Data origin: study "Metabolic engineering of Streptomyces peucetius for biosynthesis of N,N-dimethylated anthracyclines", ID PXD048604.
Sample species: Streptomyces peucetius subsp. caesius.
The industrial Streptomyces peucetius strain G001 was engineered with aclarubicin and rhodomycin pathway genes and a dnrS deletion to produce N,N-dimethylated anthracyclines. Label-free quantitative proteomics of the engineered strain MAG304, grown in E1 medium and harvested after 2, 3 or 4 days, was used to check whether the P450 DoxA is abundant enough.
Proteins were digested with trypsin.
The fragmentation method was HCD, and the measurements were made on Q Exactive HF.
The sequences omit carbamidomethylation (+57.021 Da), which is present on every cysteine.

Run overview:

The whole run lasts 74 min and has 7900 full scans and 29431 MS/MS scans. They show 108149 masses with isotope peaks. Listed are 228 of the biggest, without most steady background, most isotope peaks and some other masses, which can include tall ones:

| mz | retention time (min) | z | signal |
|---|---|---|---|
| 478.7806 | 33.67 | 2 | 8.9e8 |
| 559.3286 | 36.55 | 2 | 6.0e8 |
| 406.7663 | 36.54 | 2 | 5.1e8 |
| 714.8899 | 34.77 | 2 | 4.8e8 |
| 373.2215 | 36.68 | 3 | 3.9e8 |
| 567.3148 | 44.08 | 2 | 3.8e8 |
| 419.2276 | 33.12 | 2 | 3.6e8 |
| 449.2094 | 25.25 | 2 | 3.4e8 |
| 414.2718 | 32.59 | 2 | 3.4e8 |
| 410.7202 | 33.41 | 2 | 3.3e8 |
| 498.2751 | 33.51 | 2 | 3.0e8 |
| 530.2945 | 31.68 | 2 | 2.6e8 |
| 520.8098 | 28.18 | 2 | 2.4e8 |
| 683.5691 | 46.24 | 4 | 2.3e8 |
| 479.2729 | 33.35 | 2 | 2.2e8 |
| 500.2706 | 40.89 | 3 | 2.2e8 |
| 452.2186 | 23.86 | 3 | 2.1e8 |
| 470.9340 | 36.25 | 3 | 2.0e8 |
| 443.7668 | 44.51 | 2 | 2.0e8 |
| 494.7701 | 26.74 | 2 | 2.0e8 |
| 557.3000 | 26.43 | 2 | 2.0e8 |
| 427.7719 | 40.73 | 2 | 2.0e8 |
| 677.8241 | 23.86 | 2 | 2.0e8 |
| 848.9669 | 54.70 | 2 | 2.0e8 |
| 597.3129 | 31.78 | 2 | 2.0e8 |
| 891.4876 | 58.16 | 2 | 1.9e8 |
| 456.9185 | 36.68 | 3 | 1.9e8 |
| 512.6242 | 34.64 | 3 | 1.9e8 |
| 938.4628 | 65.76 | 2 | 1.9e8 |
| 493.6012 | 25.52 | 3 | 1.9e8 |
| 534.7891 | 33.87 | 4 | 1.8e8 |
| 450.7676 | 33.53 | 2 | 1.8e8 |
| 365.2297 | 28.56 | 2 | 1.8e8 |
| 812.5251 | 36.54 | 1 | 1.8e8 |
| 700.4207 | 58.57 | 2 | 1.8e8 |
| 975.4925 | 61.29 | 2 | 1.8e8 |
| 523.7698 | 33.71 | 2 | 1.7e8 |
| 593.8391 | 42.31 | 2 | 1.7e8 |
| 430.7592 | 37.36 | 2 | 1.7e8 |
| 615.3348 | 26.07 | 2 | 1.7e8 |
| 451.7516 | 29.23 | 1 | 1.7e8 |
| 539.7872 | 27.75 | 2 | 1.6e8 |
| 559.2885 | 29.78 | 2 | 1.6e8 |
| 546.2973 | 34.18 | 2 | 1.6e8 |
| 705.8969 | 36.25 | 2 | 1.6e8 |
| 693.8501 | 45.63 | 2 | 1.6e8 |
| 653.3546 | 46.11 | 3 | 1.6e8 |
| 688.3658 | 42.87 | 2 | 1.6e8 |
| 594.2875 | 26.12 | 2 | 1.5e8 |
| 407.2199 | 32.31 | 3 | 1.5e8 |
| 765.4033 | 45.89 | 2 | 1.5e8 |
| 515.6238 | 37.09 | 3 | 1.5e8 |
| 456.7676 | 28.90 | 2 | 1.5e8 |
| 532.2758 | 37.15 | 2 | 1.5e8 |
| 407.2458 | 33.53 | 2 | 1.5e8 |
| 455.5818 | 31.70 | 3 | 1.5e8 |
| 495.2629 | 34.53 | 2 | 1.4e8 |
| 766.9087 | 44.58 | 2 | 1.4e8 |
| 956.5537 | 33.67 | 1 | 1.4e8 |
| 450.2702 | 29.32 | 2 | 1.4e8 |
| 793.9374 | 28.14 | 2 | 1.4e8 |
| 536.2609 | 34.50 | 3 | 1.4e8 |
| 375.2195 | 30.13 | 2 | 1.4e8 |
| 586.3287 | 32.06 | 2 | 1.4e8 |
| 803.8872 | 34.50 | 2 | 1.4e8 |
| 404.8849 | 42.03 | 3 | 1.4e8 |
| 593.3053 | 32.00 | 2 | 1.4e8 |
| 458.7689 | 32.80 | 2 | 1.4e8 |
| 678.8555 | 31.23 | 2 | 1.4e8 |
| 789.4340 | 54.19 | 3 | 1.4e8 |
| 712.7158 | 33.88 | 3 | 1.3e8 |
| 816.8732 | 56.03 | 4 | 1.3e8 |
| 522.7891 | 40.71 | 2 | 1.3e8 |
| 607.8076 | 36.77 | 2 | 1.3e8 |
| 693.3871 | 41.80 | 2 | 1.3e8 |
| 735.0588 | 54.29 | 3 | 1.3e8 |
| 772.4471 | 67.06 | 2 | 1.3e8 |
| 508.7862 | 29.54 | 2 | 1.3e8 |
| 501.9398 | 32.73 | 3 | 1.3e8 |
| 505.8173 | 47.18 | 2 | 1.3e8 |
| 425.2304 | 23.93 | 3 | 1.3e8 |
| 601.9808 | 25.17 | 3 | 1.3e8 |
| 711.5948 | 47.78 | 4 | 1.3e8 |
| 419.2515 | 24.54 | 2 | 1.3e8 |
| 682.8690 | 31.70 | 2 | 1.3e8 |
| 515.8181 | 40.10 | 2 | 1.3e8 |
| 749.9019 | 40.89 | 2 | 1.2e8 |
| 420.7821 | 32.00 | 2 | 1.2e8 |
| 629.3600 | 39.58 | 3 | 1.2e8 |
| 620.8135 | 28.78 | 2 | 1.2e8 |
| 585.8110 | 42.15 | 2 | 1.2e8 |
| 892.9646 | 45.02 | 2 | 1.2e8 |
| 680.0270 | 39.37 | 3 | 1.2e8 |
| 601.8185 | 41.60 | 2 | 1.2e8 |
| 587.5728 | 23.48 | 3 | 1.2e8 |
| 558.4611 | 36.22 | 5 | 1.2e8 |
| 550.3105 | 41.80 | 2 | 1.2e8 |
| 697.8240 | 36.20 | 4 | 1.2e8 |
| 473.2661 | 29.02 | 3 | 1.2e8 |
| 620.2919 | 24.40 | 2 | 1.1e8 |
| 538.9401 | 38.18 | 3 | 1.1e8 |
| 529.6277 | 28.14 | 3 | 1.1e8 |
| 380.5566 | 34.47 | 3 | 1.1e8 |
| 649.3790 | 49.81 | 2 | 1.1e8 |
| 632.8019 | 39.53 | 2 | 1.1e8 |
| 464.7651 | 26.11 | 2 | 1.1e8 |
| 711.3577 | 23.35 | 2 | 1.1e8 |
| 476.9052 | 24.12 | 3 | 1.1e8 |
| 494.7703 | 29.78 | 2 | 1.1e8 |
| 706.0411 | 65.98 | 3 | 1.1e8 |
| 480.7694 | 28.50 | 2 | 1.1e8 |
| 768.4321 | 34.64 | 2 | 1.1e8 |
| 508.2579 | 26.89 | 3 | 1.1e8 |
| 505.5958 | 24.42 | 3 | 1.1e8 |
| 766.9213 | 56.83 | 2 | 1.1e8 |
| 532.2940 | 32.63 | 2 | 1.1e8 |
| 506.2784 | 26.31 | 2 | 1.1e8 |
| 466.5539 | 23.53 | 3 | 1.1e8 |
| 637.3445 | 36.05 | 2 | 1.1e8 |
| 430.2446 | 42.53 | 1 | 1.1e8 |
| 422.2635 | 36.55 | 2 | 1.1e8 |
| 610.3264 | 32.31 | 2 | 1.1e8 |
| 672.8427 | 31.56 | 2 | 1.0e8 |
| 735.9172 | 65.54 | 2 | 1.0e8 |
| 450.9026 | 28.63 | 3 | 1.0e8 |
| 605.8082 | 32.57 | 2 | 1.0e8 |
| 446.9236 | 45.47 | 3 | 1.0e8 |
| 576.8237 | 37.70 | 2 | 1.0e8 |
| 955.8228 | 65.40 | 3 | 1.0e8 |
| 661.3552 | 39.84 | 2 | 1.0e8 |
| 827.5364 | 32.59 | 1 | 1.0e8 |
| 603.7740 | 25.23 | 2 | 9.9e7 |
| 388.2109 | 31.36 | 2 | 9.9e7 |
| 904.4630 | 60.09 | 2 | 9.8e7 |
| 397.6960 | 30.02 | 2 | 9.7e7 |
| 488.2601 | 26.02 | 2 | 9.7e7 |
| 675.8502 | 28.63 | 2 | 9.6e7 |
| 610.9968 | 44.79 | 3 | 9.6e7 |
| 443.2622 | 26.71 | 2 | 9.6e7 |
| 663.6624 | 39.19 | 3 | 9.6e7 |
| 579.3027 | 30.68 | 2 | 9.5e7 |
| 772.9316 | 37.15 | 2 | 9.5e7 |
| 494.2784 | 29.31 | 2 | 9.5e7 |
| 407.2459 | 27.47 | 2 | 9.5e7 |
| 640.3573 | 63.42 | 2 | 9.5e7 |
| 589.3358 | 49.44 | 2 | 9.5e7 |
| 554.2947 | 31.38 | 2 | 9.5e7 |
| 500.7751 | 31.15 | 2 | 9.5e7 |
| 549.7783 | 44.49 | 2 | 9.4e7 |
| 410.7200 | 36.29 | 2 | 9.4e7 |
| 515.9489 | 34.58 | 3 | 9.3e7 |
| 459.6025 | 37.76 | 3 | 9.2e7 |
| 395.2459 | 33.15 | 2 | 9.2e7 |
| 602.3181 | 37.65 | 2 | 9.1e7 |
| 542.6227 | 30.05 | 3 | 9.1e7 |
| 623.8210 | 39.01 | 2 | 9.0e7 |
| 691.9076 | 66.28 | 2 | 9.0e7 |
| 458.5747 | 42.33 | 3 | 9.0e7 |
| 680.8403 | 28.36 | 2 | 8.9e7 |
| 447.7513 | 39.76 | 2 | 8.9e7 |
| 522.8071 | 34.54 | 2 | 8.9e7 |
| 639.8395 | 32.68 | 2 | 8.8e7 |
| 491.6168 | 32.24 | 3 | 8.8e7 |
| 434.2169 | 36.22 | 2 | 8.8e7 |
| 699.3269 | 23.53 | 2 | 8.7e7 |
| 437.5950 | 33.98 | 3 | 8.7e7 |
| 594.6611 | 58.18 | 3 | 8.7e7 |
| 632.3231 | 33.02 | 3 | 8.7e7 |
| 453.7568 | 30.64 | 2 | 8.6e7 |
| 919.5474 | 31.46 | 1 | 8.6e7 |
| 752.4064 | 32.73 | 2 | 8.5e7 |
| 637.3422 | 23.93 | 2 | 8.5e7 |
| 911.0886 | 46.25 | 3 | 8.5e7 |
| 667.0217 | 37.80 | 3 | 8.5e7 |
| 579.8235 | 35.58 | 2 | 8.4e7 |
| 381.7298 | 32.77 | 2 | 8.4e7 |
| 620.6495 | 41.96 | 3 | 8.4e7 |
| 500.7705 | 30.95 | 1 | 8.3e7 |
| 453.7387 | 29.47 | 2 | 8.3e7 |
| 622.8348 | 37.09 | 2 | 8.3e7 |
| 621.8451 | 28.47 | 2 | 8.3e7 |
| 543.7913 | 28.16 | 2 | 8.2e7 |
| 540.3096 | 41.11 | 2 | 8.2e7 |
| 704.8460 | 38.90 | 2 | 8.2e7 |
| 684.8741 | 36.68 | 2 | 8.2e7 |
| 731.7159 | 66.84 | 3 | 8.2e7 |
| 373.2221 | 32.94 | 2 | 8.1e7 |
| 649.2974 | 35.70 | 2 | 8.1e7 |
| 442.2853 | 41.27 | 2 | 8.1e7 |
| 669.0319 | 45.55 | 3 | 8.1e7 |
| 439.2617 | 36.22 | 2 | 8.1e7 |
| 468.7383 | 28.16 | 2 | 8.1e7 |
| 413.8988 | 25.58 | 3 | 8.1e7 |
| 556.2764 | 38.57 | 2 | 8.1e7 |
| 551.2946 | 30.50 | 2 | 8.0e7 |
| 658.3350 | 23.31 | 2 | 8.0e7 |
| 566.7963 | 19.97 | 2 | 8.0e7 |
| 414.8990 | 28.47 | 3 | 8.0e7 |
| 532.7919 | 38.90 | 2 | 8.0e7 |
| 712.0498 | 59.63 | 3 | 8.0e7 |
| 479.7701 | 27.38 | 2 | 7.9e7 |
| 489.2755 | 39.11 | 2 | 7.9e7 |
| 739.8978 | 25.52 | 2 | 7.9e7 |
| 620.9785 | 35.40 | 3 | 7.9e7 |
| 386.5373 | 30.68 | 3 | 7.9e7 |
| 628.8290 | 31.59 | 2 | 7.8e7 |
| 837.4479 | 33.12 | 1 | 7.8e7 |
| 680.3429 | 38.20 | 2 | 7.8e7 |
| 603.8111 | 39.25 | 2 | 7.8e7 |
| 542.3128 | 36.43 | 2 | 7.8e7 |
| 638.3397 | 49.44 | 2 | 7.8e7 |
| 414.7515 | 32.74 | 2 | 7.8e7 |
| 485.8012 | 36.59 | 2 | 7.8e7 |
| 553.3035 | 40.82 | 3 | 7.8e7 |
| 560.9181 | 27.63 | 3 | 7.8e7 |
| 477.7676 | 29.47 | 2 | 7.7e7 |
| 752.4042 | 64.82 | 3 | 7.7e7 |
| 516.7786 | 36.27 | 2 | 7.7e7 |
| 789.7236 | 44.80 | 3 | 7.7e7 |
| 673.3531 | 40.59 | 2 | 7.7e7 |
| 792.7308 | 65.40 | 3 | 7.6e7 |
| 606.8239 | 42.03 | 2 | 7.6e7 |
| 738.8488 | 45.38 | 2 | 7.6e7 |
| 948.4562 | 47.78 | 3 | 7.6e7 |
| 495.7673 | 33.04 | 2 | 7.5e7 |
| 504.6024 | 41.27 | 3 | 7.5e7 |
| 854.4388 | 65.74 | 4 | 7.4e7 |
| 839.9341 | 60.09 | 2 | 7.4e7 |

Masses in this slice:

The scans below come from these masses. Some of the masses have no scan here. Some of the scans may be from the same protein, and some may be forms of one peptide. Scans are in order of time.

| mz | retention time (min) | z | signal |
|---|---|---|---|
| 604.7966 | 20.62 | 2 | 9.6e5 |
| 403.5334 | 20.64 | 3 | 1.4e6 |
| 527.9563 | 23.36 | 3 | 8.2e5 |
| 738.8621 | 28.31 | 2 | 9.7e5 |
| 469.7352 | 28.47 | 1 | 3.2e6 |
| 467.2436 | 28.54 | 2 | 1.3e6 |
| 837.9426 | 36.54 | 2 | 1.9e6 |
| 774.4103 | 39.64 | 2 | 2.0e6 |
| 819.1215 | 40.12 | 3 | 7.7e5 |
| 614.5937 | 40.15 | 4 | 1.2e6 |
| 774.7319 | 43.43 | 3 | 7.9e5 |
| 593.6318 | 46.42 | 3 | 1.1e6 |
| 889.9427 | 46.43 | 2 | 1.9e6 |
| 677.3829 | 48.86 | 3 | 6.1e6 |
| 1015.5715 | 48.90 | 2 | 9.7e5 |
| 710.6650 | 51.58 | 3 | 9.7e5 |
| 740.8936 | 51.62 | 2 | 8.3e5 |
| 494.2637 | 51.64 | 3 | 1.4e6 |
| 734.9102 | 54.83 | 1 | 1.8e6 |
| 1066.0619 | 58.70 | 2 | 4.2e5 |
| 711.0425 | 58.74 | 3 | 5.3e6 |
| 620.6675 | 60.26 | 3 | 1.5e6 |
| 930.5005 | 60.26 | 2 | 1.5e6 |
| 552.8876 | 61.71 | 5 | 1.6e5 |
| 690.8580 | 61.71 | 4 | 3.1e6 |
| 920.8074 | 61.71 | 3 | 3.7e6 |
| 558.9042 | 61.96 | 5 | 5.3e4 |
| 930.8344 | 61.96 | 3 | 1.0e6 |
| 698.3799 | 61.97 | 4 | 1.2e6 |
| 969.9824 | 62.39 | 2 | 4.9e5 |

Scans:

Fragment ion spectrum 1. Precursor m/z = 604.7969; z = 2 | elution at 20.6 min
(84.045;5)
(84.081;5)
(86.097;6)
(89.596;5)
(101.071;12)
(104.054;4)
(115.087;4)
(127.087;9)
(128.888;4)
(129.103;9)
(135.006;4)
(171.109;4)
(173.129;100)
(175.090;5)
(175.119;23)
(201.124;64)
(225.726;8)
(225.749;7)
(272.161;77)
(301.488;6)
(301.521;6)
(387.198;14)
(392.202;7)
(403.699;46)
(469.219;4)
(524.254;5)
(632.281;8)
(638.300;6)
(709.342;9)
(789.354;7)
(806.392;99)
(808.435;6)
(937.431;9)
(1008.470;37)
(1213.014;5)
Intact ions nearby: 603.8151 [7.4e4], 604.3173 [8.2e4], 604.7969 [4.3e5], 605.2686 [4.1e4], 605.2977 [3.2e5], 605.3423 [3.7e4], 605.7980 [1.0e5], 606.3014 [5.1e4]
Top candidate: TVAMPANHPDR, probability 99%
What each peak is:
a2	173.129
y7	806.392
b3	272.161
b2	201.124
y7++	403.699
y9	1008.470
y1	175.119
y3	387.198
y8	937.431
y6	709.342
internal-PANHPD	632.281
y5	638.300
y4	524.254
y8++	469.219
imm(M)	104.054

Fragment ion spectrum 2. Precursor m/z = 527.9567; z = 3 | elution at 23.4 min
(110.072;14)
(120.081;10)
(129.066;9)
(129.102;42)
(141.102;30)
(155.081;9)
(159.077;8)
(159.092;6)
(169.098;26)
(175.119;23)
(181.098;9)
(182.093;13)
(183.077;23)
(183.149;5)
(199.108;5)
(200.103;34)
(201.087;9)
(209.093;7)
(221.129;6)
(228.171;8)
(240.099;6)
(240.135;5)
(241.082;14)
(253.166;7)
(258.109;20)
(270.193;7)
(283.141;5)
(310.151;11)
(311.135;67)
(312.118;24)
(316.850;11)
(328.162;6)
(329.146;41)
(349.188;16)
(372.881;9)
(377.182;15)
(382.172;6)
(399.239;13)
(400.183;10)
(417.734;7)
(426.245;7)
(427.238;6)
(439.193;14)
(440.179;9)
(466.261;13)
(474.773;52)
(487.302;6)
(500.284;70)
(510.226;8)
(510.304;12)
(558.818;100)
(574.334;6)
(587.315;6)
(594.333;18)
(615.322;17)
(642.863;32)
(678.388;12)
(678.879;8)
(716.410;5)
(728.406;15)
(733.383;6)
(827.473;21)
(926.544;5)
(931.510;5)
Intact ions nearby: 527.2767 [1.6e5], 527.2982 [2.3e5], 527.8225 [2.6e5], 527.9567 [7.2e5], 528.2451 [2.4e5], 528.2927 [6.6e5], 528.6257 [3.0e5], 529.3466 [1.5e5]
Top candidate: EPAPAPAPPPRPTGAR, probability 90%
What each peak is:
y11++	558.818
y9++	474.773
y13++	642.863
y1	175.119
y12++	594.333
b4-H2O	377.182
y9-NH3++	466.261
y14++	678.388
y8++	426.245
y8-NH3++	417.734
b2-H2O	209.093
internal-APA	240.135
a2	199.108
y9-NH3	931.510
Another precursor seems to contribute: KVVLGGTPGAR (2+), giving b2 228.171, y7 615.322, y8 728.406, y9 827.473, y10 926.544

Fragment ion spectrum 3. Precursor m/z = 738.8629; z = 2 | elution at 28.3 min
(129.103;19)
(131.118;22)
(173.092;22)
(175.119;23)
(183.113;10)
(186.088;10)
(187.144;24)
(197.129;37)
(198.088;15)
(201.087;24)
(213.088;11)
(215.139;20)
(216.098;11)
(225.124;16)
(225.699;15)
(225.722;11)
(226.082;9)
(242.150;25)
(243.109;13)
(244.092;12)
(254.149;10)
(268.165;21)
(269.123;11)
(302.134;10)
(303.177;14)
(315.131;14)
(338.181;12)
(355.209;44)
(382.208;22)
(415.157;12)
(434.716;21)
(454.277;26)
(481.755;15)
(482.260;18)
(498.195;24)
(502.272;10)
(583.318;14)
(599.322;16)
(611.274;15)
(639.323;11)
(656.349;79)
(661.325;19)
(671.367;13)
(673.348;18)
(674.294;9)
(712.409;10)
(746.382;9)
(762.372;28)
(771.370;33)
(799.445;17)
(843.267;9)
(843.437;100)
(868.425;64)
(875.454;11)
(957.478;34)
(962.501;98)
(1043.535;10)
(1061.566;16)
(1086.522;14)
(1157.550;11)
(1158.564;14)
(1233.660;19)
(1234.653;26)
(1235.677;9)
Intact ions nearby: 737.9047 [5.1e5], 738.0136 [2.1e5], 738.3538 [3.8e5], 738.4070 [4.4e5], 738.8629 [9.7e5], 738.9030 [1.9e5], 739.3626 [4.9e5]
Top candidate: DGGGQVSLTGTAEAGR picked at isotope +1, probability 90%
What each peak is:
y10	962.501
y8	762.372
y1	175.119
y7	661.325
y10++ M+1	482.260
y11	1061.566
y10++	481.755
y3	303.177
b5	415.157
y9	875.454
y11-H2O	1043.535

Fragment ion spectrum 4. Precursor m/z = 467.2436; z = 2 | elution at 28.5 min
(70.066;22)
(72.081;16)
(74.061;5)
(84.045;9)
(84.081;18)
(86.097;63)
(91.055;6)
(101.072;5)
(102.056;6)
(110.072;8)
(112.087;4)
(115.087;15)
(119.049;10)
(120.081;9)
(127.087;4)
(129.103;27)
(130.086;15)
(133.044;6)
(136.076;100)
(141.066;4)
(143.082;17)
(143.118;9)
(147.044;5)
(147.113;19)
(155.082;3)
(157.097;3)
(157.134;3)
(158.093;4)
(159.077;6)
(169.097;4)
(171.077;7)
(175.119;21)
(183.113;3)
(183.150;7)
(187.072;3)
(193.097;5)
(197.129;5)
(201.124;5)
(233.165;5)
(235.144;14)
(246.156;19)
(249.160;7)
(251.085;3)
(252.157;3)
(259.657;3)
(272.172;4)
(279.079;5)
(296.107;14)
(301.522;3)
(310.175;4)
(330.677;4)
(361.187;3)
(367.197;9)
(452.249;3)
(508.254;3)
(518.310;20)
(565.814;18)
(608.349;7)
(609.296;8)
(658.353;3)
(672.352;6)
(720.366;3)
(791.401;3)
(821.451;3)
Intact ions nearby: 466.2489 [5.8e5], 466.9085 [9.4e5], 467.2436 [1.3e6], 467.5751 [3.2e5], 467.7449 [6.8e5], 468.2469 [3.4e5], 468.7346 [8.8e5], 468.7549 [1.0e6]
Top candidate: AAASDPVFR, probability 55%
What each peak is:
imm(P)	70.066
y1	175.119
y4	518.310
b2	143.082
imm(V)	72.081
a2	115.087
imm(F)	120.081
imm(R-NH3)	112.087
y1-NH3	158.093
y6	720.366
y7	791.401
y4++	259.657

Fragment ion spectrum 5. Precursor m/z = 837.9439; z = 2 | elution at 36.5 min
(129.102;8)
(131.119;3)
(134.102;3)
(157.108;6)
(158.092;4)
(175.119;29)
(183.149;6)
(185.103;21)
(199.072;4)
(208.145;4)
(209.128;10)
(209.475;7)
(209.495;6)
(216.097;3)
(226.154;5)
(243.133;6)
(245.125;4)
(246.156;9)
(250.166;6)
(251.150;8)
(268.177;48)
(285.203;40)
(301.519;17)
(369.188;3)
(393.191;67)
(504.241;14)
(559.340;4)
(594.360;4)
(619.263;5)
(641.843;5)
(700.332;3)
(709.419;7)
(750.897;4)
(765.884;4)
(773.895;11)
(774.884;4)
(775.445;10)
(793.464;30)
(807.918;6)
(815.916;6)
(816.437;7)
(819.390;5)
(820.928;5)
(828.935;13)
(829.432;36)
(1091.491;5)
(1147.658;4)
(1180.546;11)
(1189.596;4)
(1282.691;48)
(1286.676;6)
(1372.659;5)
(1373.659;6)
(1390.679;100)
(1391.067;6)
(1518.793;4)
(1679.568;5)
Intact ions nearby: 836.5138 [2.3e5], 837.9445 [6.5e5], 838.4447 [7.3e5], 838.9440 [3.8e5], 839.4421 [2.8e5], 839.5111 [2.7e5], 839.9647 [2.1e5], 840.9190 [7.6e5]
Top candidate: no reliable match

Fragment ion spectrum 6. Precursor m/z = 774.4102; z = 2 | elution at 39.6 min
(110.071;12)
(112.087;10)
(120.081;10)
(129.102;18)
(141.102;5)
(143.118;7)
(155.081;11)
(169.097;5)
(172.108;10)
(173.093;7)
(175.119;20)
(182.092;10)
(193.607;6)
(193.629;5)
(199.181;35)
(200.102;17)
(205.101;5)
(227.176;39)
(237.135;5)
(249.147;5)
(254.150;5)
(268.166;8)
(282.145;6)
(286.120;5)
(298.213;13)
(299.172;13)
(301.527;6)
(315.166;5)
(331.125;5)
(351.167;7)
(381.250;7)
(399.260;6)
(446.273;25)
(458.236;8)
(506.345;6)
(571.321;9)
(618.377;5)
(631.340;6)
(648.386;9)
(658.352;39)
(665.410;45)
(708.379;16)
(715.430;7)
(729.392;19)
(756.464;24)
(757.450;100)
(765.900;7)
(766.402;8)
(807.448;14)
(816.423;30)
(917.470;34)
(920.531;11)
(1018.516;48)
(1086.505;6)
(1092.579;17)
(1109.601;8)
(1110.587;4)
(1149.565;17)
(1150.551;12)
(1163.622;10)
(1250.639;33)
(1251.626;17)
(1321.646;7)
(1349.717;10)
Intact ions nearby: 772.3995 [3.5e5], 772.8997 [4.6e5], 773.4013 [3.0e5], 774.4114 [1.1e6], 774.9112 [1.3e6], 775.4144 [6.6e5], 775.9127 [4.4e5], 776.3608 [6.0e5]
Top candidate: LLATMTTSAPDAVTR, probability 99%
What each peak is:
y10	1018.516
b2	227.176
y6	658.352
a2	199.181
y9	917.470
y8	816.423
y4	446.273
y1	175.119
y7	729.392
y11	1149.565
b3	298.213
imm(R-NH3)	112.087
parent-NH3++ M+1	766.402
y13	1321.646
b4-H2O	381.250
parent-NH3++	765.900
b4	399.260

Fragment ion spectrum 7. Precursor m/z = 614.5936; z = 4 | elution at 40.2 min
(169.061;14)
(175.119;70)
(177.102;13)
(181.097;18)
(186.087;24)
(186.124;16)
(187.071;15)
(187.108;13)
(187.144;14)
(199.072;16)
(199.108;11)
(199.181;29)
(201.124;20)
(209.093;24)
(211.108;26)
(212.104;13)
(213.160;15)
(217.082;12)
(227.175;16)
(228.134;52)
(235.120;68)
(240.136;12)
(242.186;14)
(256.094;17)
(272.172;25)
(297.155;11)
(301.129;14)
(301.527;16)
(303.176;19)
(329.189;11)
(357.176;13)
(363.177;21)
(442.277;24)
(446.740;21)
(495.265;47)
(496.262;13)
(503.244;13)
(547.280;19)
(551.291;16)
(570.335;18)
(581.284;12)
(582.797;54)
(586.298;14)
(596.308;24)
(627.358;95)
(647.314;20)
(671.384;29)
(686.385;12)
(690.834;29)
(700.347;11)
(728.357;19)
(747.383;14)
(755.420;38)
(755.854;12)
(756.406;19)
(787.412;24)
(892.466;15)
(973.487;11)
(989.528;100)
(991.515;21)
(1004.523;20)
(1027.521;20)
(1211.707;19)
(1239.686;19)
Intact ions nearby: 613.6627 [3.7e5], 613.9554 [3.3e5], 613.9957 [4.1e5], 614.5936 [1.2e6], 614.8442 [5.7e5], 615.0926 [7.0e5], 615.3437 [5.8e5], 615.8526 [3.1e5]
Top candidate: VQELLREPTSTLVPHQPQQVR, probability 90%
What each peak is:
y8	989.528
y5	627.358
y1	175.119
b2	228.134
y8++	495.265
y6	755.420
b2-NH3	211.108
y7++	446.740
internal-PHQ	363.177
y7	892.466
b3	357.176
y12-H2O++	686.385

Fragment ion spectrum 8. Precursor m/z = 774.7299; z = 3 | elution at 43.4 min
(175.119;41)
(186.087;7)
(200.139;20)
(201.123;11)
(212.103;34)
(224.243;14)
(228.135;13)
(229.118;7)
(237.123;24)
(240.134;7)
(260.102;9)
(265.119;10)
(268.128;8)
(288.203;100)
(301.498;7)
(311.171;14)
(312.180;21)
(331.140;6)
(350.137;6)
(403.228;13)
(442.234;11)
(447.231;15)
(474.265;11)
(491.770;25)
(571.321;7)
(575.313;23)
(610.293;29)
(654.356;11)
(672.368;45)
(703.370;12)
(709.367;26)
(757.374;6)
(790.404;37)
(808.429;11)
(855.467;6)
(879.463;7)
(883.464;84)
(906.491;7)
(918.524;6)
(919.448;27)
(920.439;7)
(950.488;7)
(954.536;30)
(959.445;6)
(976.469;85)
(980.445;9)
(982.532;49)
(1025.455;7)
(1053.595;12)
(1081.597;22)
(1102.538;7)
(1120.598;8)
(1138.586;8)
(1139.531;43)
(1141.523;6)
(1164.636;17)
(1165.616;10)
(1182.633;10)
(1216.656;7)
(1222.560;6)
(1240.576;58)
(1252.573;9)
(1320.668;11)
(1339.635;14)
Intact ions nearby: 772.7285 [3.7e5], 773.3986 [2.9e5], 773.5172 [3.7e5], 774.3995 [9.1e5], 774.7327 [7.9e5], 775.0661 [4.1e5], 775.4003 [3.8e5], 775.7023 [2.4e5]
Top candidate: VRDLSTPNVVTYGESQTADLR picked at isotope +1, probability 99%
What each peak is:
y2	288.203
y9	976.469
b8	883.464
y11	1240.576
b9	982.532
b6	672.368
y10	1139.531
y1	175.119
y7	790.404
internal-PN	212.103
a9	954.536
y8	919.448
b9++	491.770
internal-TY-CO	237.123
y5	575.313
b10	1081.597
b11-H2O	1164.636
internal-PNV	311.171
y12	1339.635
y3	403.228
y6	703.370
y4	474.265
b6-H2O	654.356
internal-LS	201.123
b8++	442.234
b11-NH3	1165.616
internal-TY	265.119
b11	1182.633
b5	571.321
internal-DL	229.118
y20-H2O++	1102.538
internal-YGE	350.137
y9-NH3	959.445
b14-H2O++	757.374
a8	855.467
y11-H2O	1222.560

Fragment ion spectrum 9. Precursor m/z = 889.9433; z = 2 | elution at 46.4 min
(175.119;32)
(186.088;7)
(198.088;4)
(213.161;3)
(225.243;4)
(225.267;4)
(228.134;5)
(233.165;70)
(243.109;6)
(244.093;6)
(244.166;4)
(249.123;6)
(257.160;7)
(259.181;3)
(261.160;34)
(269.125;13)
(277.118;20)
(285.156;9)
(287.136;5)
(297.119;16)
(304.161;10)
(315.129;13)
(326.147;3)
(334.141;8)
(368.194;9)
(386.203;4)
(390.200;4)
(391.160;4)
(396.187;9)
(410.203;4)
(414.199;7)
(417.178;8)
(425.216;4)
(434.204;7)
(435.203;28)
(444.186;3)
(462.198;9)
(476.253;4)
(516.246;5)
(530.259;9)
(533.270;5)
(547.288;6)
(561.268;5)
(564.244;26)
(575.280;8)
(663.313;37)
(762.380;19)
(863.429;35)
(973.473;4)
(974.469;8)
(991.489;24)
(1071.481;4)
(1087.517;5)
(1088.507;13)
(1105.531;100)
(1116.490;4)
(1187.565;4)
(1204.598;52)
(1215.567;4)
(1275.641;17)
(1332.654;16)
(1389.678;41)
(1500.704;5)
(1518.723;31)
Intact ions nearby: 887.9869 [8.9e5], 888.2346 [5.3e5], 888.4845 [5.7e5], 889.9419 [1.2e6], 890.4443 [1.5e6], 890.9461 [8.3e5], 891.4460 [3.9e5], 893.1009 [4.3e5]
Top candidate: IFEGGAVNQTVVEMER, probability 99%
Source protein: Roadblock/LC7 domain-containing protein (OGH68_26220, A0ABY6IIF8)
What each peak is:
y9	1105.531
a2	233.165
y10	1204.598
y13	1389.678
y5	663.313
y7	863.429
b2	261.160
y1	175.119
y14	1518.723
y3	435.203
y4	564.244
y8	991.489
internal-FE	277.118
y6	762.380
y11	1275.641
y12	1332.654
internal-EGGA	315.129
y9-NH3	1088.507
y2	304.161
internal-AVN	285.156
internal-FEG	334.141
b6	575.280
y8-NH3	974.469
internal-GGA	186.088
internal-EGG	244.093
internal-NQ	243.109
a6	547.288
internal-FE-CO	249.123
y14-H2O	1500.704
y2-NH3	287.136
y9-H2O	1087.517
internal-GAV	228.134
y8-H2O	973.473
internal-FEGG	391.160
y10-NH3	1187.565
b3	390.200

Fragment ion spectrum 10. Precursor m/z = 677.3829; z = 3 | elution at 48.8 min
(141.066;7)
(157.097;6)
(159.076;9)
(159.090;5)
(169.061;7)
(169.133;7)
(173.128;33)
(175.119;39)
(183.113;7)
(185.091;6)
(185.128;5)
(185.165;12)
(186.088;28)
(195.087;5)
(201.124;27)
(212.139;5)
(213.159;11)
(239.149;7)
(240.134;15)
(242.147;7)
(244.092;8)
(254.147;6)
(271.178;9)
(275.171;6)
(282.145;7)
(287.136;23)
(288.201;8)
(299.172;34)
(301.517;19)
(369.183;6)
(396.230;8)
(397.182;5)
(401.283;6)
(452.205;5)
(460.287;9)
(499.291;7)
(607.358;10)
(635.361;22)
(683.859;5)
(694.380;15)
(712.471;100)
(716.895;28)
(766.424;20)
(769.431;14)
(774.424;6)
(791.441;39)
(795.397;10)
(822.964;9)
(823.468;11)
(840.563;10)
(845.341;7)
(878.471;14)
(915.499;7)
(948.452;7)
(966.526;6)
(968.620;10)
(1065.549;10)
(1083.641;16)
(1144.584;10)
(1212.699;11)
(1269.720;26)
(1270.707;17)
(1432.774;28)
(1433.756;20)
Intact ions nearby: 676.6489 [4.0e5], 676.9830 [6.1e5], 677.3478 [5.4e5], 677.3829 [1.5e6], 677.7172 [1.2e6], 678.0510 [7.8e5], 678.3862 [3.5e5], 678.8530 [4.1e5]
Top candidate: VTGQLVYGEDQKPLTLLR, probability 99%
What each peak is:
y6	712.471
y1	175.119
internal-GQL	299.172
a2	173.128
internal-GQ	186.088
y12	1432.774
y12++	716.895
b2	201.124
y11	1269.720
internal-TGQ	287.136
y11++	635.361
y13++	766.424
y9	1083.641
b3-H2O	240.134
y15-NH3++	878.471
internal-LV-CO	185.165
y14++ M+1	823.468
y10	1212.699
internal-LV	213.159
y8	968.620
y7	840.563
y14++	822.964
internal-TG	159.076
y2-NH3	271.178
internal-DQ	244.092
y2	288.201
b2-H2O	183.113
b5	499.291
internal-QL	242.147
internal-TG-H2O	141.066
y16++	915.499
b4-NH3	369.183
y3	401.283

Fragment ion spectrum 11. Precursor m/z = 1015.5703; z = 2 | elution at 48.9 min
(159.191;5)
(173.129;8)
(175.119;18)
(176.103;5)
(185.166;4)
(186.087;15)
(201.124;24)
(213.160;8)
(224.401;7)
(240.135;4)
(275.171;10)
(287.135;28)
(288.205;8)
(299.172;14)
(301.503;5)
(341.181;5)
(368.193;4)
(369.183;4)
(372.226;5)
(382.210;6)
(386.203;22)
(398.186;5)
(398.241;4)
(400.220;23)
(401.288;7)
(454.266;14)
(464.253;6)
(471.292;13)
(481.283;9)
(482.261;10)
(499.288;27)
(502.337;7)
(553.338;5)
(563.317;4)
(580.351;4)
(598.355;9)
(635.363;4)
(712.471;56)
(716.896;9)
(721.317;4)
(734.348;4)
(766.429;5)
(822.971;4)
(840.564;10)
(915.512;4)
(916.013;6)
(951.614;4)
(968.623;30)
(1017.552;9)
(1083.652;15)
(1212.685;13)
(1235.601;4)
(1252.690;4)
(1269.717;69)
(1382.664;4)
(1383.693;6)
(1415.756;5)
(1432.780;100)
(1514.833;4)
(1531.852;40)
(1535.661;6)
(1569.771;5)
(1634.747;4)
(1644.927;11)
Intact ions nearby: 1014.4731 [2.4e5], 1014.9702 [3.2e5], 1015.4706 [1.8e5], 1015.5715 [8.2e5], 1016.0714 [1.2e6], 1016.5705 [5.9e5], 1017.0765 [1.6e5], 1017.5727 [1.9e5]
Same neutral mass as scan 10, in a different charge state and at about the same time. Shared peaks include scan 10's y10, y11, y11++, y12, y12++, y13++, y14++ and y16++.
Top candidate: VTGQLVYGEDQKPLTLLR, probability 99%
What each peak is:
y12	1432.780
y11	1269.717
y6	712.471
y13	1531.852
y8	968.623
internal-TGQ	287.135
b5	499.288
b2	201.124
internal-TGQL	400.220
b4	386.203
y1	175.119
internal-GQ	186.087
y9	1083.652
internal-GQL	299.172
a5	471.292
y10	1212.685
y14	1644.927
y7	840.564
b5-NH3	482.261
b6	598.355
b5-H2O	481.283
y12++	716.896
a2	173.129
internal-LV	213.160
y2	288.205
y4	502.337
y3	401.288
y16++ M+1	916.013
y12-NH3	1415.756
y13++	766.429
b3-H2O	240.135
b6-H2O	580.351
y11-NH3	1252.690
y11++	635.363
internal-GQLV	398.241
b4-H2O	368.193
y16++	915.512
y13-NH3	1514.833
y14++	822.971
internal-LV-CO	185.166

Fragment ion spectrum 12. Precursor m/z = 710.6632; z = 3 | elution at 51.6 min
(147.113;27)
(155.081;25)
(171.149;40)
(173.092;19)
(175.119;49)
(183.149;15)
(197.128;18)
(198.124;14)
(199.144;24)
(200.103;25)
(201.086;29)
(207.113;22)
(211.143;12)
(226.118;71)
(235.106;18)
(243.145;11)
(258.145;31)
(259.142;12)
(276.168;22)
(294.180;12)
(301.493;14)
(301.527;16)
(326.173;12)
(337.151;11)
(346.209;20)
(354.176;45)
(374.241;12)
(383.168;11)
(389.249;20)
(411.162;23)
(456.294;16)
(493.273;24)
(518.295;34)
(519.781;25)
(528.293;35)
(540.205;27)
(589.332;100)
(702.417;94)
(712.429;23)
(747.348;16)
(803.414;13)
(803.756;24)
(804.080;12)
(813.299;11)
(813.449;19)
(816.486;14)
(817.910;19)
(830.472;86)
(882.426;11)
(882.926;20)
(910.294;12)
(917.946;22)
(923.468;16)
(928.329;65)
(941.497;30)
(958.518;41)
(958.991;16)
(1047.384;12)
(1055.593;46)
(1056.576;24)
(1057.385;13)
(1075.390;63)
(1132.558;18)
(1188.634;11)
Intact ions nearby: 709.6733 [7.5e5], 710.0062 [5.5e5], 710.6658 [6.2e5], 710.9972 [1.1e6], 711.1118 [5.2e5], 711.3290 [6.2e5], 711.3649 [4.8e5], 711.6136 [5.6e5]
Top candidate: TDGHESADDFPQQLAELTR, probability 99%
What each peak is:
y5	589.332
y6	702.417
y7	830.472
internal-PQ	226.118
b9	928.329
b10	1075.390
y1	175.119
y9	1055.593
internal-PQQ	354.176
y8	958.518
y9++	528.293
y4	518.295
y8-NH3	941.497
internal-AE	201.086
b5	540.205
y9-NH3++	519.781
b4	411.162
y2	276.168
y3	389.249
internal-AE-CO	173.092
y7-NH3	813.449
internal-PQ-CO	198.124
b10-H2O	1057.385
y2-NH3	259.142
b8	813.299
a4	383.168

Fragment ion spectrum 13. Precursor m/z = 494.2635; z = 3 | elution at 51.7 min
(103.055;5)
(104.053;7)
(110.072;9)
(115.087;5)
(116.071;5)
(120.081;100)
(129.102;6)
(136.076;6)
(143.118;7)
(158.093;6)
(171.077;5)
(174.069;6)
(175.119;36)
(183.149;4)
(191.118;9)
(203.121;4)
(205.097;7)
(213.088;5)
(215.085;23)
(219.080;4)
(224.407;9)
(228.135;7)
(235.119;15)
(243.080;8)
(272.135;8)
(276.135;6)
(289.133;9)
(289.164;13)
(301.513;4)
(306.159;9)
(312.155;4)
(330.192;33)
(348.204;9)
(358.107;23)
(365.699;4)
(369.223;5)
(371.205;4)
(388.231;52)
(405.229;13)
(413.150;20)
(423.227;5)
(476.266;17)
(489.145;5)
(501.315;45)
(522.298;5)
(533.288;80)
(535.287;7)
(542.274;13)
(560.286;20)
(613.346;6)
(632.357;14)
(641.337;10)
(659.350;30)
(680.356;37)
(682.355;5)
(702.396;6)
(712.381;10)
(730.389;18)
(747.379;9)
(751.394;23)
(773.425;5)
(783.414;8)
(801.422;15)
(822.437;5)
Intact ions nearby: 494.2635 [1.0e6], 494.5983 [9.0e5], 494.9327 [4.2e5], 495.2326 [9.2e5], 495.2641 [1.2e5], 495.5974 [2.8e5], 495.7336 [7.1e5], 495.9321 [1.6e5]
Top candidate: HPLPDVAAFGAVMR, probability 99%
What each peak is:
imm(F)	120.081
y5	533.288
y6	680.356
y1	175.119
b3-H2O	330.192
b6	659.350
y7	751.394
b5	560.286
b7	730.389
y4	476.266
b2	235.119
b8	801.422
y3	405.229
b5-H2O	542.274
b6-H2O	641.337
b7-H2O	712.381
y2-NH3	289.133
b3	348.204
imm(H)	110.072
y2	306.159
b8-H2O	783.414
internal-GAV	228.135
internal-FG	205.097
imm(M)	104.053
y1-NH3	158.093
internal-AFG	276.135
a7	702.396
internal-PD	213.088
y8	822.437
internal-PLPD	423.227
b7++	365.699
y3++	203.121
internal-PDV	312.155

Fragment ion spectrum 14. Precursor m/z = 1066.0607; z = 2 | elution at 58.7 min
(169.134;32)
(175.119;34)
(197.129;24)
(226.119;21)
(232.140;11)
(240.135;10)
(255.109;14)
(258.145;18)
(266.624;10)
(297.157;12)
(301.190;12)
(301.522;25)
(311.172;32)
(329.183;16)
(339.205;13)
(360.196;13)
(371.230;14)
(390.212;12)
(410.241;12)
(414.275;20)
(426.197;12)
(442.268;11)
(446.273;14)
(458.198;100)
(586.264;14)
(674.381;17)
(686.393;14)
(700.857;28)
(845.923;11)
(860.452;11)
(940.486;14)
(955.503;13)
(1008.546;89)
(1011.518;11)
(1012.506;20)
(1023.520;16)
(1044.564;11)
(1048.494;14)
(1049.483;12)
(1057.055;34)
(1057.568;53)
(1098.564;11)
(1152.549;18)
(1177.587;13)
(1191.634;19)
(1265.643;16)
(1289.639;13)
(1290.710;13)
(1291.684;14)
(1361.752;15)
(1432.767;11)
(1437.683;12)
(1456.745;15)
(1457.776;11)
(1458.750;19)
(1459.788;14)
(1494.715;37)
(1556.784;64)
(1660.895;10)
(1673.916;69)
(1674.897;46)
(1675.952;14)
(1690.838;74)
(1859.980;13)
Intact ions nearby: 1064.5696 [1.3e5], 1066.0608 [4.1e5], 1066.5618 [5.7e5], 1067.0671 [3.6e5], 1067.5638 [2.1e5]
Top candidate: DRADQLAAVASGLTSLTAGASR, probability 99%
Source protein: Roadblock/LC7 domain-containing protein (OGH68_26220, A0ABY6IIF8)
What each peak is:
b4	458.198
y21++	1008.546
y18	1673.916
parent-H2O++	1057.055
y1	175.119
y13	1191.634
internal-VAS	258.145
internal-AVAS	329.183
b15	1456.745
y15	1361.752
b5	586.264
b2-NH3	255.109
b9	940.486
y14	1290.710
y20	1859.980
y4	390.212
b10	1011.518
b11	1098.564
y16	1432.767
internal-VAS-H2O	240.135

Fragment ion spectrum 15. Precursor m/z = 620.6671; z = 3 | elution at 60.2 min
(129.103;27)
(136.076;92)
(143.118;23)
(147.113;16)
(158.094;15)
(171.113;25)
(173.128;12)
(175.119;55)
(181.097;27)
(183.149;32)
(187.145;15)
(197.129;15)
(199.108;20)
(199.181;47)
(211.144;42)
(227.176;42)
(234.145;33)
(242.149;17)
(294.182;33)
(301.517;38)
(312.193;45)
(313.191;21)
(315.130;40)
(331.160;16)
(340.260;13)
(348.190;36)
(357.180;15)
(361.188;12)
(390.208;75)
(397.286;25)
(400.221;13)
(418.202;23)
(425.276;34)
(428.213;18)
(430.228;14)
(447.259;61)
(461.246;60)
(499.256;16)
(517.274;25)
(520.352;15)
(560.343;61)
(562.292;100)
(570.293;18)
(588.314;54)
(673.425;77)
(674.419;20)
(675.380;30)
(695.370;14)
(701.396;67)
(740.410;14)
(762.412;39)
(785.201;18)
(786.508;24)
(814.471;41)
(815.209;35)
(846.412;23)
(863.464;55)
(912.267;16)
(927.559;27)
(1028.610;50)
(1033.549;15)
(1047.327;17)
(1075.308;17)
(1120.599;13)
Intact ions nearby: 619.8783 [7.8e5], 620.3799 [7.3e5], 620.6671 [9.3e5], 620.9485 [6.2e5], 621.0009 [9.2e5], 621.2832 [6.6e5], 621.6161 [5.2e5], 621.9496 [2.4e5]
Relative to scan 14, the neutral mass is about 271.13 Da lighter. Shared peaks include scan 14's y1 and y4. Moved by the same mass: that scan's b5 to 315.130 (b3 here).
Top candidate: ADQLAAVASGLTSLTAGASR, probability 99%
Source protein: Roadblock/LC7 domain-containing protein (OGH68_26220, A0ABY6IIF8)
What each peak is:
y6	562.292
y4	390.208
y5	461.246
y9	863.464
y1	175.119
b3	315.130
y8	762.412
y7	675.380
b6	570.293
b4	428.213
internal-AAV	242.149
b5	499.256
y11	1033.549
internal-DQL	357.180
y1-NH3	158.094
a4	400.221
y12	1120.599
Another precursor seems to contribute: LPTLLLAVGADR (2+), giving b2 211.144, b3 312.193, y4 418.202, b4 425.276, y5 517.274, y6 588.314, y7 701.396, y9 927.559, y10 1028.610

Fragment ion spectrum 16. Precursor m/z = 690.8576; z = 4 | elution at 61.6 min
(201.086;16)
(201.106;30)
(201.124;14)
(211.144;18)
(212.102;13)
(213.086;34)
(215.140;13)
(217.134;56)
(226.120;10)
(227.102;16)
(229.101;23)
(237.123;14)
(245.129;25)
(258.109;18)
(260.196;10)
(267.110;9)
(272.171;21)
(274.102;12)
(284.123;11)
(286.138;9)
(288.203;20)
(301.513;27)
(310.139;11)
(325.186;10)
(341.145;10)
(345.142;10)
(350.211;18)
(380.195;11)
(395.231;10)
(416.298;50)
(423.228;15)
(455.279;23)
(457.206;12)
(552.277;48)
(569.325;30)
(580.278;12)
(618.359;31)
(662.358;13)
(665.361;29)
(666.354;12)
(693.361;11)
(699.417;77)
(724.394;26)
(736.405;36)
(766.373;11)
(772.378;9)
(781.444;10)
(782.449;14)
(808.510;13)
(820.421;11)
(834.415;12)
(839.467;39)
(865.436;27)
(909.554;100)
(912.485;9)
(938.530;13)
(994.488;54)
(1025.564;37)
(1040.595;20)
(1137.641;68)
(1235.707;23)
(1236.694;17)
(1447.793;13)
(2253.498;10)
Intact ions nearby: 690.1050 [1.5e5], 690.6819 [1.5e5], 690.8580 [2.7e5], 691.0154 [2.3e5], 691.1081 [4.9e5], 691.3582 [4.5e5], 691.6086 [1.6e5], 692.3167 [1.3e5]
Top candidate: TAIHEIAEEVGEASWPMPLPADLRK, probability 99%
What each peak is:
y8	909.554
y6	699.417
y10	1137.641
b9	994.488
y3	416.298
b5	552.277
b7	736.405
y10++	569.325
internal-PM-CO	201.106
b6	665.361
b8	865.436
internal-PM	229.101
y8++	455.279
y9	1040.595
internal-PL	211.144
internal-GEA	258.109
y6++	350.211
internal-AE	201.086
b4	423.228
y11++	662.358
internal-IHE	380.195
internal-PAD	284.123
internal-GEAS	345.142
internal-EVG	286.138
internal-HE	267.110

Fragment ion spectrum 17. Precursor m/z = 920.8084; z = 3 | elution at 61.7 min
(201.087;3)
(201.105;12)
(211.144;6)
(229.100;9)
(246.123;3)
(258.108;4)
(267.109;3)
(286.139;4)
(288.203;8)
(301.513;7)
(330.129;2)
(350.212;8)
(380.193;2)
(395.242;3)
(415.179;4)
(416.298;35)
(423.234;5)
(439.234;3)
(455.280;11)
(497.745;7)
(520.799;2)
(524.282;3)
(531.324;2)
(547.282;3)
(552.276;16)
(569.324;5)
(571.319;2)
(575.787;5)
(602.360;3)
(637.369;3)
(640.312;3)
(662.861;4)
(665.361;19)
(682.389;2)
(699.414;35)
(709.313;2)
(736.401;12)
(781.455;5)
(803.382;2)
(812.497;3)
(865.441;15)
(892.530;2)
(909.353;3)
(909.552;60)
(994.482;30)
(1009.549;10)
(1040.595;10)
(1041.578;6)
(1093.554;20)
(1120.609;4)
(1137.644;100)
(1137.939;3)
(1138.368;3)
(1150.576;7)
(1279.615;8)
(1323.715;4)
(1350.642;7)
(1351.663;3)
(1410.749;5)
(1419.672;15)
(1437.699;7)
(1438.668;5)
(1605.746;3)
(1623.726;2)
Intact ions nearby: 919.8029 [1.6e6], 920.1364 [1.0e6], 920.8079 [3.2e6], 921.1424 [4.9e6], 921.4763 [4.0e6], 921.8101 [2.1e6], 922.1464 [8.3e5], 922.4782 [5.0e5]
Same neutral mass as scan 16, at another charge and at about the same time. The peaks in common include scan 16's y3, y6, y6++, y8, y8++, y9, y10 and y10++.
Top candidate: TAIHEIAEEVGEASWPMPLPADLRK, probability 99%
What each peak is:
y10	1137.644
y8	909.552
y6	699.414
y3	416.298
b9	994.482
b10	1093.554
b6	665.361
b5	552.276
b14-H2O	1419.672
b8	865.441
internal-PM-CO	201.105
b7	736.401
y8++	455.280
y9	1040.595
internal-PM	229.100
b12	1279.615
y6++	350.212
b14	1437.699
b13	1350.642
b11	1150.576
b9++	497.745
internal-PL	211.144
y10++	569.324
b4	423.234
y12	1410.749
b11++	575.787
internal-GEA	258.108
internal-WPM	415.179
y11	1323.715
y10-NH3	1120.609
internal-EVG	286.139
y7	812.497
b10++	547.282
b15-H2O	1605.746
internal-PMPL	439.234
internal-AE	201.087
a6	637.369
internal-HE	267.109
a5	524.282
b12++	640.312
y5	602.360
a4	395.242
b15-H2O++	803.382
y6-NH3	682.389
internal-AEE	330.129
y9++	520.799
internal-IHE	380.193
y4	531.324
y8-NH3	892.530

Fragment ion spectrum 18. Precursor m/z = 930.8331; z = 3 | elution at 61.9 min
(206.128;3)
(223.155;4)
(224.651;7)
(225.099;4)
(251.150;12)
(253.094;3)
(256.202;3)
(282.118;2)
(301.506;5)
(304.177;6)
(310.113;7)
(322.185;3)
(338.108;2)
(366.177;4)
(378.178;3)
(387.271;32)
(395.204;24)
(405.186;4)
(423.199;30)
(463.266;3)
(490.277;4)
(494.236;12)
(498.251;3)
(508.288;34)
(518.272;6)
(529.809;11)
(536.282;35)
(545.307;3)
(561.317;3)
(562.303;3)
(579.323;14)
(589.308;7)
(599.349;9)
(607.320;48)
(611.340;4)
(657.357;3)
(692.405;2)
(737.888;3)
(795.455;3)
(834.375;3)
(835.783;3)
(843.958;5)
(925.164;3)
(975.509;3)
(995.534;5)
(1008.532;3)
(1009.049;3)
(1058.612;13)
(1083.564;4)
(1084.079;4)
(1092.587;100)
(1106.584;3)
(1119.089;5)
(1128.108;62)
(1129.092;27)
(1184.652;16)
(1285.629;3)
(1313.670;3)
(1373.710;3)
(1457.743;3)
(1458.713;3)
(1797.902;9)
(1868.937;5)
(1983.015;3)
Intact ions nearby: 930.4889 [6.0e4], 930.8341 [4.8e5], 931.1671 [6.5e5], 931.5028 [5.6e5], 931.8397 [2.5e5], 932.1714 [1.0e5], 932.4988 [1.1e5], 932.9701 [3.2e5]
Top candidate: LGDHLAPATVELVTAEDFVGRPDLVR, probability 90%
What each peak is:
y20++	1092.587
y21++	1128.108
b6	607.320
b5	536.282
a5	508.288
y3	387.271
b4	423.199
a4	395.204
y22++	1184.652
a6	579.323
y9	1058.612
internal-HL	251.150
y9++	529.809
y5	599.349
b6-H2O	589.308
internal-GDH	310.113
b5-H2O	518.272
y15++	843.958
y21-H2O++	1119.089
internal-DH-CO	225.099
internal-PATVEL	611.340
internal-DHL	366.177
b4-H2O	405.186
y20-NH3++	1084.079
internal-HL-CO	223.155
y13-NH3	1457.743
internal-HLA	322.185
y18++	1008.532
y7-NH3	795.455
internal-DH	253.094
y13++	737.888
y12	1373.710
parent-NH3+++	925.164
y23+++	835.783

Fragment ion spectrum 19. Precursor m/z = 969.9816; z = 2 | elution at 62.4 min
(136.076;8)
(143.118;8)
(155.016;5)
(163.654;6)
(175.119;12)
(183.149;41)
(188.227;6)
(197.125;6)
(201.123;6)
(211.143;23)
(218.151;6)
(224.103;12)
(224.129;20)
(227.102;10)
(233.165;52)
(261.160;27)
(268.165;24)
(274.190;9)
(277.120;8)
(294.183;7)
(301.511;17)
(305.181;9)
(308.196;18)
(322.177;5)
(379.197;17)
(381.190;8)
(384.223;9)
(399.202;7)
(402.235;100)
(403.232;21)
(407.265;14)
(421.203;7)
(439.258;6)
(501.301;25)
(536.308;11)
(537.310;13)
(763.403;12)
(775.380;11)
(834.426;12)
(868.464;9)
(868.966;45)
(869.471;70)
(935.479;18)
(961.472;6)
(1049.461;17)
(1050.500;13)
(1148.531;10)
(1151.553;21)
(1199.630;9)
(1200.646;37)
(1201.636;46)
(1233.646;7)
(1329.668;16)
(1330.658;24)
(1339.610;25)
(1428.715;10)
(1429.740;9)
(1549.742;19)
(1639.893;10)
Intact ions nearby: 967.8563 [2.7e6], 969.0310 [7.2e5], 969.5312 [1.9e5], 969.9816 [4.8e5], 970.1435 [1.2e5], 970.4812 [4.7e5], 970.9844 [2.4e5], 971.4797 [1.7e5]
Top candidate: LFEPLGMTDTAFDVPSAK, probability 99%
What each peak is:
y4	402.235
a2	233.165
b2	261.160
y13	1339.610
y5	501.301
internal-PLG	268.165
y11	1151.553
y15	1549.742
y9	935.479
y10	1050.500
y7	763.403
y8	834.426
y15++	775.380
y4-H2O	384.223
y3	305.181
internal-PLGM	399.202
y2	218.151
y2-NH3	201.123
parent-NH3++	961.472

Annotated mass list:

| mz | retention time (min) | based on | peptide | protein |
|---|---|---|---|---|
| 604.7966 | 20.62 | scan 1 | TVAMPANHPDR | - |
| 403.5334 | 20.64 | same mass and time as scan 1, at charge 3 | TVAMPANHPDR | - |
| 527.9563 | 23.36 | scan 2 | EPAPAPAPPPRPTGAR | - |
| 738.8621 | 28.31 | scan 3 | DGGGQVSLTGTAEAGR picked at isotope +1 | - |
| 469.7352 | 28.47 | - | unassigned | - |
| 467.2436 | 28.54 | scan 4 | AAASDPVFR (uncertain) | - |
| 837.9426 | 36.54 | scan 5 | unassigned | - |
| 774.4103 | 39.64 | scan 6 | LLATMTTSAPDAVTR | - |
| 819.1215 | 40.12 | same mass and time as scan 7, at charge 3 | VQELLREPTSTLVPHQPQQVR | - |
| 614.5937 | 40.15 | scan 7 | VQELLREPTSTLVPHQPQQVR | - |
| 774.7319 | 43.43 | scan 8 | VRDLSTPNVVTYGESQTADLR picked at isotope +1 | - |
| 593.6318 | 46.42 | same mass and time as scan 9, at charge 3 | IFEGGAVNQTVVEMER | Roadblock/LC7 domain-containing protein (A0ABY6IIF8) |
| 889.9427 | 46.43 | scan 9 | IFEGGAVNQTVVEMER | Roadblock/LC7 domain-containing protein (A0ABY6IIF8) |
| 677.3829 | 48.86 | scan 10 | VTGQLVYGEDQKPLTLLR | - |
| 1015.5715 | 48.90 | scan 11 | VTGQLVYGEDQKPLTLLR | - |
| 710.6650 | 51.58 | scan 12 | TDGHESADDFPQQLAELTR | - |
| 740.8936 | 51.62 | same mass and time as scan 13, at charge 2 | HPLPDVAAFGAVMR | - |
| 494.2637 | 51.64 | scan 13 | HPLPDVAAFGAVMR | - |
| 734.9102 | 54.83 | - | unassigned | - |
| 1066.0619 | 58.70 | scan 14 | DRADQLAAVASGLTSLTAGASR | Roadblock/LC7 domain-containing protein (A0ABY6IIF8) |
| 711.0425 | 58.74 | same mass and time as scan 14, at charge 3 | DRADQLAAVASGLTSLTAGASR | Roadblock/LC7 domain-containing protein (A0ABY6IIF8) |
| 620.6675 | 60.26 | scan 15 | ADQLAAVASGLTSLTAGASR | Roadblock/LC7 domain-containing protein (A0ABY6IIF8) |
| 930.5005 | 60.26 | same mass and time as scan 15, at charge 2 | ADQLAAVASGLTSLTAGASR | Roadblock/LC7 domain-containing protein (A0ABY6IIF8) |
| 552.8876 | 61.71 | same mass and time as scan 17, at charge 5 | TAIHEIAEEVGEASWPMPLPADLRK | - |
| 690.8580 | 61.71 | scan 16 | TAIHEIAEEVGEASWPMPLPADLRK | - |
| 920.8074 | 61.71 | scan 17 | TAIHEIAEEVGEASWPMPLPADLRK | - |
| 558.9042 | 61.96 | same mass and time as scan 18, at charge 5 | LGDHLAPATVELVTAEDFVGRPDLVR | - |
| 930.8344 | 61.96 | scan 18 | LGDHLAPATVELVTAEDFVGRPDLVR | - |
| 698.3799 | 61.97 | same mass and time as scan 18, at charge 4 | LGDHLAPATVELVTAEDFVGRPDLVR | - |
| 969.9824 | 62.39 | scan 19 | LFEPLGMTDTAFDVPSAK | - |

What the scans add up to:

- Scans 9, 14 and 15: 3 peptides of Roadblock/LC7 domain-containing protein (OGH68_26220, A0ABY6IIF8). These scans cover residues 44-81 of its 137 residues.